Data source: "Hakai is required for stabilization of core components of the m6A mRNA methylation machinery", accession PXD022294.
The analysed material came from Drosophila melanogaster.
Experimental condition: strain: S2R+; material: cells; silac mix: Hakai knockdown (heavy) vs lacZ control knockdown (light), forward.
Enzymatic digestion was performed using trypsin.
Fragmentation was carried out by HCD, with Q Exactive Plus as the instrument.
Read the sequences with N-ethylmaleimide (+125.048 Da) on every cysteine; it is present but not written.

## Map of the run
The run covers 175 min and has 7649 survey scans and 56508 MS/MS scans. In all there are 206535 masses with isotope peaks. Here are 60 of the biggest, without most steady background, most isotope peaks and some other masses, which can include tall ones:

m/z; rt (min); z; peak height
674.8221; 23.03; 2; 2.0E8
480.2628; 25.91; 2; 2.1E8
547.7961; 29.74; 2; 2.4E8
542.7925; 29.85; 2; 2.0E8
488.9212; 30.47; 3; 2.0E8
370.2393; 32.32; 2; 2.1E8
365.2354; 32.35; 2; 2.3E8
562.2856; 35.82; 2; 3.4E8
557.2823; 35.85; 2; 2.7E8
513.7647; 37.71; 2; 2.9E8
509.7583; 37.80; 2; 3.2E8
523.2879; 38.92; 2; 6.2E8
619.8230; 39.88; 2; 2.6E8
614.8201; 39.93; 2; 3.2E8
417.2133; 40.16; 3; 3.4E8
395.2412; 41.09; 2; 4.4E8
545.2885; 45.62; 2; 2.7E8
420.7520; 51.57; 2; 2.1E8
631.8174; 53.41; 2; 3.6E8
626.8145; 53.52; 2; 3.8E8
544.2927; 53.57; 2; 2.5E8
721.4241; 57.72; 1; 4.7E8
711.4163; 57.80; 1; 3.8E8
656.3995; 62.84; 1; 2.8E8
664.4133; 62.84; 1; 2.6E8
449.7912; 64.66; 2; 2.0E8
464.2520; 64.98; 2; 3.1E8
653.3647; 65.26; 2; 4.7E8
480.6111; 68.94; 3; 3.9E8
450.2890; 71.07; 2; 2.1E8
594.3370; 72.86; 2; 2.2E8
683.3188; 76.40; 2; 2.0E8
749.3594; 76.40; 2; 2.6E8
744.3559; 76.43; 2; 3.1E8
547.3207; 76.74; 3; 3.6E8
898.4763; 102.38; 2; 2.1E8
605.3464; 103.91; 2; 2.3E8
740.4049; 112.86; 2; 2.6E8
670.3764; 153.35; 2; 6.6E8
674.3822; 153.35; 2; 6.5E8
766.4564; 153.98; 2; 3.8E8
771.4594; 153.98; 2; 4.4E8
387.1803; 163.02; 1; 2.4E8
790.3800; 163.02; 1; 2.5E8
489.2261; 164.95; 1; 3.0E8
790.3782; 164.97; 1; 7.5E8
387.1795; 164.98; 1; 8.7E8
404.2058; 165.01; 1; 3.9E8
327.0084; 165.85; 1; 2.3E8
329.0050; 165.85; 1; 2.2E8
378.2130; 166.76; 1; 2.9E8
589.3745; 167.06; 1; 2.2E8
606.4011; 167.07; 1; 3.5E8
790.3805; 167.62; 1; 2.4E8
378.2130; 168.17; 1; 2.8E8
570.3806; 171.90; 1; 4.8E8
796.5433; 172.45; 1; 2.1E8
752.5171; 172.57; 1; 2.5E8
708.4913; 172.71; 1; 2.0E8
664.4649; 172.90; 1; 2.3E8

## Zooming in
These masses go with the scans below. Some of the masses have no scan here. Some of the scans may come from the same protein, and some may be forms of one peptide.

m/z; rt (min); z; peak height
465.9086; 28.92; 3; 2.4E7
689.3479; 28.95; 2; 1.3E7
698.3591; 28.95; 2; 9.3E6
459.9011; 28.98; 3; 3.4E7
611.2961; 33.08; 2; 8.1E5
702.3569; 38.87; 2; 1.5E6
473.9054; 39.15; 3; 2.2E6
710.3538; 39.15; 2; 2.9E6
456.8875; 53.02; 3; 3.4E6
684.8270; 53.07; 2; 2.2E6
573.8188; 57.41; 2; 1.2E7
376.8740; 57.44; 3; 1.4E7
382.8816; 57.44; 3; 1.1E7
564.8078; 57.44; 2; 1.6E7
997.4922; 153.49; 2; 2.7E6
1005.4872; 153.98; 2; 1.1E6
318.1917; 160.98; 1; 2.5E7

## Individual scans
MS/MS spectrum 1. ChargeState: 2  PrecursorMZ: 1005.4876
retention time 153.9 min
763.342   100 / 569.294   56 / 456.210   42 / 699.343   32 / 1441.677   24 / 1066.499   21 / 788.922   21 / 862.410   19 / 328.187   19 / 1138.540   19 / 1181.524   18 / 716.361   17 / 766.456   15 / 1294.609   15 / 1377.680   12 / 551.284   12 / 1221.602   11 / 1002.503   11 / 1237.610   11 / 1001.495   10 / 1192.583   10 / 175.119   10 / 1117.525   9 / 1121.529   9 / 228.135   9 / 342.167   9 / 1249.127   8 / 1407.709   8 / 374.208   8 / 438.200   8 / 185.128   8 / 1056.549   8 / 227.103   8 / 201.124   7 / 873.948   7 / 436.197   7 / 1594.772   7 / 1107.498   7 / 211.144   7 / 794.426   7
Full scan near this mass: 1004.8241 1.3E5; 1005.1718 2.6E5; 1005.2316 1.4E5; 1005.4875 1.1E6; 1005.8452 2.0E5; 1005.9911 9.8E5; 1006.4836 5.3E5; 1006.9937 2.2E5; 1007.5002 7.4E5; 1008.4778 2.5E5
Ions assigned:
ion	m/z
y6	763.342
b5	569.294
b4	456.210
y6-CH4SO	699.343
y12	1441.677
y9	1066.499
y7	862.410
y10	1181.524
b6	716.361
y11	1294.609
y12-CH4SO	1377.680
b5-H2O	551.284
y9-CH4SO	1002.503
b9	1001.495
y1	175.119
y10-CH4SO	1117.525
int. IN	228.135
b3	342.167
b4-H2O	438.200
y3	436.197
Proposed sequence: (ac)-EGINIFLDGFVPTENM(ox)R
Reliability: highly likely
From: Protein Pixie (pix, Q9VSS1)

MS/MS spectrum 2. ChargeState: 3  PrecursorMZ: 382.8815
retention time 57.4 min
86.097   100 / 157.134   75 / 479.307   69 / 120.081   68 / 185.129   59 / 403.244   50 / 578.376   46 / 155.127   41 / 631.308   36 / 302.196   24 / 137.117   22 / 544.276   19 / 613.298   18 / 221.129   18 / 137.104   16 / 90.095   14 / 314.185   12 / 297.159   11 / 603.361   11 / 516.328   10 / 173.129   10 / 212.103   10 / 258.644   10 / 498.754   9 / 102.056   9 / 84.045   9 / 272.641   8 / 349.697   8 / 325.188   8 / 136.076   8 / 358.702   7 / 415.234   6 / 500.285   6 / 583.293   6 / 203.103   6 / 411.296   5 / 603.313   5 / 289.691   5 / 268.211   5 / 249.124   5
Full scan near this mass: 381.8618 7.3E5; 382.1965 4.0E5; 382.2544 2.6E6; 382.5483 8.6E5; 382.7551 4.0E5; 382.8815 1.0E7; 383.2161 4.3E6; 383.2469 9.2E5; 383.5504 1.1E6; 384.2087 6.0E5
Ions assigned:
ion	m/z
imm. L/I	86.097
imm. F	120.081
y3	403.244
y1	155.127
b5	631.308
y2	302.196
y1-H2O	137.117
b4	544.276
b5-H2O	613.298
int. TF-CO	221.129
b2	314.185
b2-NH3	297.159
y5	603.361
y4	516.328
imm. E	102.056
imm. E-H2O	84.045
b4(2+)	272.641
b3	415.234
y8(2+)	500.285
a5	603.313
int. TF	249.124
Proposed sequence: FR(+10)TESLTFK(+8)
Reliability: almost certain
From: Protein Pixie (pix, Q9VSS1)

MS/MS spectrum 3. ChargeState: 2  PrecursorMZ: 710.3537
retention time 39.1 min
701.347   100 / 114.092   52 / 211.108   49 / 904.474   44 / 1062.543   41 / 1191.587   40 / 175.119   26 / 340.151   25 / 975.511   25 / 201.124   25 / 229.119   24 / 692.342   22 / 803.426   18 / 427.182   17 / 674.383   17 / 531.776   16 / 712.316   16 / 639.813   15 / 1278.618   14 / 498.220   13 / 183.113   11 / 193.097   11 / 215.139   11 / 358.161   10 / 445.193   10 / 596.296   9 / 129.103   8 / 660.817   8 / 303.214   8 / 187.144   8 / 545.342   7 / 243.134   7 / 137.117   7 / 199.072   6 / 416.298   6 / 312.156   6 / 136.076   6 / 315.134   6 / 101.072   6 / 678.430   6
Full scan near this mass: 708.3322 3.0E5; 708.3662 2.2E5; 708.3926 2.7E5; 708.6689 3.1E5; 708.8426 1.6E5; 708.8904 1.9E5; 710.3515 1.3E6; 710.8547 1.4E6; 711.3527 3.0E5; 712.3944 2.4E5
Ions assigned:
ion	m/z
parent-H2O(2+)	701.347
a1	114.092
b2-H2O	211.108
y7	904.474
y9	1062.543
y10	1191.587
y1	175.119
b3-H2O	340.151
y8	975.511
a2	201.124
b2	229.119
y6	803.426
b4-H2O	427.182
y5	674.383
y9(2+)	531.776
y11(2+)	639.813
y11	1278.618
b5-H2O	498.220
int. EI-CO	215.139
b3	358.161
b4	445.193
y10(2+)	596.296
y2	303.214
y4	545.342
int. EI	243.134
y3	416.298
Proposed sequence: (ac)-VSESATEEEIKR
Reliability: highly likely
From: Protein Pixie (pix, Q9VSS1)

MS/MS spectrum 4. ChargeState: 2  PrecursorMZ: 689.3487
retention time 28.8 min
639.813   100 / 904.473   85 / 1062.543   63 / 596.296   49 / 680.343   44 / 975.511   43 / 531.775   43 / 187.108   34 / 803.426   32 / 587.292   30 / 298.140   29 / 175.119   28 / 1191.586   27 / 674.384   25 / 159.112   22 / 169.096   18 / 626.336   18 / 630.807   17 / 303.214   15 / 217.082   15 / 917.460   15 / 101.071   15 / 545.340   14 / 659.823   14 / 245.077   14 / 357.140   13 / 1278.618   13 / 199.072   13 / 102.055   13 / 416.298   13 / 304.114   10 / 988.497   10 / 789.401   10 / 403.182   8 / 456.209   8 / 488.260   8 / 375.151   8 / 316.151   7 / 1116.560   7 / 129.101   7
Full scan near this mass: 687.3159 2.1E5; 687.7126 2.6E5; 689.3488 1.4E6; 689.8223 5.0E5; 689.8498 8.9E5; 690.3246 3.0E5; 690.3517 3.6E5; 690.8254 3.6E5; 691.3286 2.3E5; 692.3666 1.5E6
Compared with scan 3, the neutral mass is about 42.01 Da lighter. Shared peaks include that scan's y7, y8, y9, y9(2+), y10, y10(2+), y11 and y11(2+). Moved by the same mass: scan 3's b2 to 187.108, b3 to 316.151, b4 to 403.182.
Ions assigned:
ion	m/z
y11(2+)	639.813
y7	904.473
y9	1062.543
y10(2+)	596.296
parent-H2O(2+)	680.343
y8	975.511
y9(2+)	531.775
b2	187.108
y6	803.426
y10-H2O(2+)	587.292
b3-H2O	298.140
y1	175.119
y10	1191.586
y5	674.384
a2	159.112
b2-H2O	169.096
y11-H2O(2+)	630.807
y2	303.214
int. SE	217.082
y4	545.340
y11	1278.618
int. SE-H2O	199.072
imm. E	102.055
y3	416.298
int. SES	304.114
b4	403.182
b5-H2O	456.209
y8(2+)	488.260
int. SESA	375.151
b3	316.151
Proposed sequence: VSESATEEEIKR
Reliability: almost certain
From: Protein Pixie (pix, Q9VSS1)

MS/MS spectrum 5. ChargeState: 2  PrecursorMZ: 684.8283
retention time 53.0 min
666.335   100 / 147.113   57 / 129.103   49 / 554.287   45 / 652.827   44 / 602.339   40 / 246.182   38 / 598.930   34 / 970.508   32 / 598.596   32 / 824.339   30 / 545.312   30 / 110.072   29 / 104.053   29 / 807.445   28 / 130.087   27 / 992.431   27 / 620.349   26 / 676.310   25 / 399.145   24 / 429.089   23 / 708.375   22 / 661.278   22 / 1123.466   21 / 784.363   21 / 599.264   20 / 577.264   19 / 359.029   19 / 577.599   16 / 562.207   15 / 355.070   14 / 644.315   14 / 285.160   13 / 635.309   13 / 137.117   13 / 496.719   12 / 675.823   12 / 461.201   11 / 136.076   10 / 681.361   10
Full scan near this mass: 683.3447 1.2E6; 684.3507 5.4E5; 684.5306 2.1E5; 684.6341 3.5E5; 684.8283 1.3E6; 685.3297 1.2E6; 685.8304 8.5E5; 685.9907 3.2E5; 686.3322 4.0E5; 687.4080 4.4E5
Ions assigned:
ion	m/z
y1	147.113
y1-H2O	129.103
y9(2+)	554.287
parent-CH4SO(2+)	652.827
y2	246.182
y8	970.508
b6	824.339
y5	545.312
imm. H	110.072
imm. M	104.053
y7	807.445
y1-NH3	130.087
b8	992.431
parent-NH3(2+)	676.310
b3	399.145
y6	708.375
b5	661.278
b9	1123.466
b4	562.207
b8(2+)	496.719
parent-H2O(2+)	675.823
b7(2+)	461.201
imm. Y	136.076
Proposed sequence: M(ox)NHYVYPAMVK
Reliability: almost certain
From: Protein Pixie (pix, Q9VSS1)

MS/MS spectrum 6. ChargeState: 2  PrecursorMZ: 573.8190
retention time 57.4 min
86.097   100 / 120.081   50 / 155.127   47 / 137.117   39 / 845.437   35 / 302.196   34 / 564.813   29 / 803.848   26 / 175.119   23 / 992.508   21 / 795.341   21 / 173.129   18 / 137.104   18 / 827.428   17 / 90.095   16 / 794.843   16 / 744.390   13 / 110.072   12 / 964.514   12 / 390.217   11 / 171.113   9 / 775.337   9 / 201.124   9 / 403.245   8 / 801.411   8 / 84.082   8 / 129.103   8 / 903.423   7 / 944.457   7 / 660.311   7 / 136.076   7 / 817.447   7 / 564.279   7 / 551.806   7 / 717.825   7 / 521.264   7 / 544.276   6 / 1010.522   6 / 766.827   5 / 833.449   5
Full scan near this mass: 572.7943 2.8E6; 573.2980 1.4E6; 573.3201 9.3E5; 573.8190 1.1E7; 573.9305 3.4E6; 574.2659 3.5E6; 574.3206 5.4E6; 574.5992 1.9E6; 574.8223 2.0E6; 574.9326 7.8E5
The same neutral mass as scan 2, in a different charge state and at about the same time. The peaks in common include that scan's b4, y1, y2 and y3.
Ions assigned:
ion	m/z
imm. L/I	86.097
imm. F	120.081
y1	155.127
y1-H2O	137.117
b7	845.437
y2	302.196
parent-H2O(2+)	564.813
b8	992.508
int. SL-CO	173.129
b7-H2O	827.428
b6	744.390
a8	964.514
int. SL	201.124
y3	403.245
a7	817.447
b4	544.276
y7	833.449
Proposed sequence: FR(+10)TESLTFK(+8)
Reliability: almost certain
From: Protein Pixie (pix, Q9VSS1)

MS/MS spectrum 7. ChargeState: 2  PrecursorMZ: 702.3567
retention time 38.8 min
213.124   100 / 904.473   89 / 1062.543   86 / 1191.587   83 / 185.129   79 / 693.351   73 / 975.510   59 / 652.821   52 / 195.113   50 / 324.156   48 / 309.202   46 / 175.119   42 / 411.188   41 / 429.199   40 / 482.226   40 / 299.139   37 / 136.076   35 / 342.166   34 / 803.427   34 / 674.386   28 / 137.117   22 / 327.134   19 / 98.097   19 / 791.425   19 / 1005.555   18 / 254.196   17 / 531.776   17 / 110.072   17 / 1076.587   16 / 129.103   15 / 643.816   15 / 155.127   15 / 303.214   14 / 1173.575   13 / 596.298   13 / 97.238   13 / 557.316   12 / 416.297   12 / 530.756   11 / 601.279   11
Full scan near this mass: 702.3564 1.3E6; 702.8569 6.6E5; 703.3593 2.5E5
Against scan 4, the neutral mass is about 26.02 Da heavier. The peaks in common include that scan's y5, y6, y7, y8, y9, y9(2+), y10 and y10(2+). Moved by the same mass: scan 4's b2 to 213.124, b3 to 342.166, b4 to 429.199.
Ions assigned:
ion	m/z
b2	213.124
y7	904.473
y9	1062.543
y10	1191.587
a2	185.129
parent-H2O(2+)	693.351
y8	975.510
b2-H2O	195.113
b3-H2O	324.156
y1	175.119
b4-H2O	411.188
b4	429.199
b5-H2O	482.226
b3	342.166
y6	803.427
y5	674.386
a1	98.097
y9(2+)	531.776
y2	303.214
y10-H2O	1173.575
y10(2+)	596.298
y3	416.297
b6	601.279
Proposed sequence: (+26)-VSESATEEEIKR
Reliability: more likely than not
From: Protein Pixie (pix, Q9VSS1), if the peptide is right

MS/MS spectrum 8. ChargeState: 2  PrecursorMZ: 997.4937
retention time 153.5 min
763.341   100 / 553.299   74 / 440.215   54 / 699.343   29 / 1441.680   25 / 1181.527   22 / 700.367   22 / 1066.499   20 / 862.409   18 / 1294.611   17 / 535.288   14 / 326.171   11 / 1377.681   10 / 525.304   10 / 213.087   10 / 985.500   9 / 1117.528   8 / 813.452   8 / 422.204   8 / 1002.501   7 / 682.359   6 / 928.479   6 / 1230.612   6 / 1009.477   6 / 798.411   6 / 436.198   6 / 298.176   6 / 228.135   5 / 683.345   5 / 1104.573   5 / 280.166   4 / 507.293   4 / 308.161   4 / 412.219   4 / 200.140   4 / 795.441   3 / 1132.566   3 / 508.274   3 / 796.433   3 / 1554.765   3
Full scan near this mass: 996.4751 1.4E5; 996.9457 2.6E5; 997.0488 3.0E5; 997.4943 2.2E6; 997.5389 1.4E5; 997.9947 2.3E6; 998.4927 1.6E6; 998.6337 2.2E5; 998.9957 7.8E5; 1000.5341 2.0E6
Against scan 1, the neutral mass is about 15.99 Da lighter. Recurring here: that scan's y3, y6, y7, y9, y10, y11 and y12. Moved by the same mass: scan 1's b3 to 326.171, b4 to 440.215, b5 to 553.299, b6 to 700.367, b9 to 985.500.
Ions assigned:
ion	m/z
y6	763.341
b5	553.299
b4	440.215
y6-CH4SO	699.343
y12	1441.680
y10	1181.527
b6	700.367
y9	1066.499
y7	862.409
y11	1294.611
b5-H2O	535.288
b3	326.171
y12-CH4SO	1377.681
a5	525.304
b2	213.087
b9	985.500
y10-CH4SO	1117.528
b7	813.452
b4-H2O	422.204
y9-CH4SO	1002.501
b6-H2O	682.359
b8	928.479
y11-CH4SO	1230.612
y8	1009.477
y7-CH4SO	798.411
y3	436.198
a3	298.176
int. IN	228.135
b6-NH3	683.345
a10	1104.573
b3-H2O	308.161
a4	412.219
int. IN-CO	200.140
b7-H2O	795.441
b10	1132.566
y13	1554.765
Proposed sequence: (+26)-EGINIFLDGFVPTENM(ox)R
Reliability: highly likely
From: Protein Pixie (pix, Q9VSS1)

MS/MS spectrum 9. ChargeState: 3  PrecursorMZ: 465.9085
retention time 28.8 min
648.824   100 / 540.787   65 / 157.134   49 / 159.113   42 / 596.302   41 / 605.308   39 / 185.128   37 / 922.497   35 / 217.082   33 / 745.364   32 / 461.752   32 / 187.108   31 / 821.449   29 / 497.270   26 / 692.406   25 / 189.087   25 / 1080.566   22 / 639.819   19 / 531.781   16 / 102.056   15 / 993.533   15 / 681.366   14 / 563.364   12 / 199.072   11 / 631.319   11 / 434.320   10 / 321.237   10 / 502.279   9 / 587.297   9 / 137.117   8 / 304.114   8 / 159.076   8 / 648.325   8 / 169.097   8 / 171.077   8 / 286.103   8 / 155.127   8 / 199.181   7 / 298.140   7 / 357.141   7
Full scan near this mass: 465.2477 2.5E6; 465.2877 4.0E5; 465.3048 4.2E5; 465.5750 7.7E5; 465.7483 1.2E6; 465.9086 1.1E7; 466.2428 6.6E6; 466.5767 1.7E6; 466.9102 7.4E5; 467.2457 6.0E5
Compared with scan 4, the neutral mass is about 18.02 Da heavier. The peaks in common include scan 4's b2. Shifted by that mass: scan 4's y2 to 321.237, y3 to 434.320, y4 to 563.364, y5 to 692.406, y6 to 821.449.
Ions assigned:
ion	m/z
y11(2+)	648.824
y9(2+)	540.787
a2	159.113
y10-H2O(2+)	596.302
y10(2+)	605.308
y1	185.128
y7	922.497
int. SE	217.082
y7(2+)	461.752
b2	187.108
y6	821.449
y8(2+)	497.270
y5	692.406
int. SE-CO	189.087
y9	1080.566
y11-H2O(2+)	639.819
y9-H2O(2+)	531.781
imm. E	102.056
y8	993.533
y4	563.364
int. SE-H2O	199.072
y3	434.320
y2	321.237
int. SES	304.114
int. SA	159.076
b2-H2O	169.097
int. SES-H2O	286.103
b3-H2O	298.140
Proposed sequence: VSESATEEEIK(+8)R(+10)
Reliability: almost certain
From: Protein Pixie (pix, Q9VSS1)

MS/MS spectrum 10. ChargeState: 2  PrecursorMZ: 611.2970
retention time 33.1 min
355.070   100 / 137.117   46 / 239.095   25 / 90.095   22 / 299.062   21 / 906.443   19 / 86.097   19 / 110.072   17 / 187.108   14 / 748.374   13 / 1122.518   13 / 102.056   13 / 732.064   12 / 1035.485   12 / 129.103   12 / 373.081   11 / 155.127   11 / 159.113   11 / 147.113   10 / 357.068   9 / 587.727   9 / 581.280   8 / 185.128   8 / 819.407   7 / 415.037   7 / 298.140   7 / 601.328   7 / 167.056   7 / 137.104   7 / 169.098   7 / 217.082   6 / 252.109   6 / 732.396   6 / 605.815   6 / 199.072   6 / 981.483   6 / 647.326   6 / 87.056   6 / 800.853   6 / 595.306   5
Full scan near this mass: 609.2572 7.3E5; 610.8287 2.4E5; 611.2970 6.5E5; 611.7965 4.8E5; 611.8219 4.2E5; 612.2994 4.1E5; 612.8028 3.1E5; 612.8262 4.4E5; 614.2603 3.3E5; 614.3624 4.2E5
Compared with scan 4, this peptide measures about 156.10 Da lighter. Shared peaks include that scan's b2. Moved by the same mass: scan 4's y2 to 147.113 (y1 here), y6 to 647.326 (y5 here), y7 to 748.374 (y6 here), y8 to 819.407 (y7 here), y9 to 906.443 (y8 here).
Ions assigned:
ion	m/z
y8	906.443
imm. L/I	86.097
b2	187.108
y6	748.374
y10	1122.518
imm. E	102.056
y9	1035.485
y1-H2O	129.103
a2	159.113
y1	147.113
y7	819.407
b3-H2O	298.140
b2-H2O	169.098
y5	647.326
Proposed sequence: VSESATEEEIK
Reliability: almost certain
From: Protein Pixie (pix, Q9VSS1)

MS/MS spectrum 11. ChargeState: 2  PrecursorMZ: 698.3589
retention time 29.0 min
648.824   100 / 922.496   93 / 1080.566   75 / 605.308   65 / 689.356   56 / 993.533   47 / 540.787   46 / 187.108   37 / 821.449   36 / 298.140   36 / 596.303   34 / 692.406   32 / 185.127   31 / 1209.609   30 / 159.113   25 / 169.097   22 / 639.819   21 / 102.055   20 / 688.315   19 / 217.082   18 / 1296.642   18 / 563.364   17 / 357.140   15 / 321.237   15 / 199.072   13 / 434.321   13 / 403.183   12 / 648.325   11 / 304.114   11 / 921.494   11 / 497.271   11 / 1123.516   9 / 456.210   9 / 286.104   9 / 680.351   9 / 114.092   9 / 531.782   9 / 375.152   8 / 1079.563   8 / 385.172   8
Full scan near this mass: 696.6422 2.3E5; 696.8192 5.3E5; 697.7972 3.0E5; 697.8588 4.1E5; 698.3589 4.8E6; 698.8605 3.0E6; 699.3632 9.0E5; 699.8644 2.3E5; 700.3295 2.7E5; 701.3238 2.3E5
The same neutral mass as scan 9, in a different charge state and at about the same time. The peaks in common include that scan's y6, y7, y8, y8(2+), y9, y9(2+), y10(2+) and y11(2+).
Ions assigned:
ion	m/z
y11(2+)	648.824
y7	922.496
y9	1080.566
y10(2+)	605.308
parent-H2O(2+)	689.356
y8	993.533
y9(2+)	540.787
b2	187.108
y6	821.449
b3-H2O	298.140
y10-H2O(2+)	596.303
y5	692.406
y1	185.127
y10	1209.609
a2	159.113
b2-H2O	169.097
y11-H2O(2+)	639.819
imm. E	102.055
int. SE	217.082
y11	1296.642
y4	563.364
y2	321.237
int. SE-H2O	199.072
y3	434.321
b4	403.183
int. SES	304.114
y8(2+)	497.271
b5-H2O	456.210
int. SES-H2O	286.104
y9-H2O(2+)	531.782
int. SESA	375.152
b4-H2O	385.172
Proposed sequence: VSESATEEEIK(+8)R(+10)
Reliability: almost certain
From: Protein Pixie (pix, Q9VSS1)

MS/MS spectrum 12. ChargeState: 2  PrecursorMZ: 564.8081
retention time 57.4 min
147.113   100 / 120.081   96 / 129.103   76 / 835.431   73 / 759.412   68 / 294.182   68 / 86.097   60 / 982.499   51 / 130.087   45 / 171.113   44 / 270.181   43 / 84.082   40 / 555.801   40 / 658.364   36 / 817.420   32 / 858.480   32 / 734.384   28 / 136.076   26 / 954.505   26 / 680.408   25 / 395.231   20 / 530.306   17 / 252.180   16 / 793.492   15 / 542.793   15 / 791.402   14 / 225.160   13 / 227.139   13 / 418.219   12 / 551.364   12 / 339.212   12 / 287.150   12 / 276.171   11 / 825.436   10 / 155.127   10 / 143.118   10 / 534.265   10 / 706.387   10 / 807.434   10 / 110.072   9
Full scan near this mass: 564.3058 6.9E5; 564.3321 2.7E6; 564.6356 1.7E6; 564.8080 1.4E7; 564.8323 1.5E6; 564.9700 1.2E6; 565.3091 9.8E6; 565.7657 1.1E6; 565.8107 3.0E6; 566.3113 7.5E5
Ions assigned:
ion	m/z
y1	147.113
imm. F	120.081
y1-H2O	129.103
b7	835.431
y2	294.182
imm. L/I	86.097
b8	982.499
y1-NH3	130.087
imm. K-NH3	84.082
parent-H2O(2+)	555.801
b7-H2O	817.420
b6	734.384
a8	954.505
y3	395.231
b7(2+)	418.219
b2-NH3	287.150
y2-H2O	276.171
y7	825.436
b4	534.265
a6	706.387
a7	807.434
Proposed sequence: FRTESLTFK
Reliability: almost certain
From: Protein Pixie (pix, Q9VSS1)
Further peaks fit a co-eluting peptide: VAVVTGAGAGLGR/2 at m/z 564.33, with b2 171.113, b3 270.181, y6 530.306, y8 658.364, y9 759.412, y10 858.480

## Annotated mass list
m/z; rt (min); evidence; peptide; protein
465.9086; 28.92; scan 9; VSESATEEEIK(+8)R(+10); pix
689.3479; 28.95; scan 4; VSESATEEEIKR; pix
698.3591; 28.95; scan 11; VSESATEEEIK(+8)R(+10); pix
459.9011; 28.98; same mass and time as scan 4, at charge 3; VSESATEEEIKR; pix
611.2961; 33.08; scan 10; VSESATEEEIK; pix
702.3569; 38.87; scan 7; (+26)-VSESATEEEIKR (uncertain); pix, if the peptide is right
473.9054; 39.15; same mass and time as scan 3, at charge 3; (ac)-VSESATEEEIKR; pix
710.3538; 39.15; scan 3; (ac)-VSESATEEEIKR; pix
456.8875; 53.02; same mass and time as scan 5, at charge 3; M(ox)NHYVYPAMVK; pix
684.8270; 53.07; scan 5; M(ox)NHYVYPAMVK; pix
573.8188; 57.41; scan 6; FR(+10)TESLTFK(+8); pix
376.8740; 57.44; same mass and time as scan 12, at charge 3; FRTESLTFK; pix
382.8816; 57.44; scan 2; FR(+10)TESLTFK(+8); pix
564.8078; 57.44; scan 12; FRTESLTFK; pix
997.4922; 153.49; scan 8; (+26)-EGINIFLDGFVPTENM(ox)R; pix
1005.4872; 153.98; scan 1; (ac)-EGINIFLDGFVPTENM(ox)R; pix
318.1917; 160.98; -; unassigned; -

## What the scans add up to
- Scans 1, 2, 3, 4, 5, 6, 8, 9, 10, 11 and 12: 5 peptides of Protein Pixie (pix, Q9VSS1). These scans cover residues 315-363 of its 611 residues. Scan 7 may belong here too.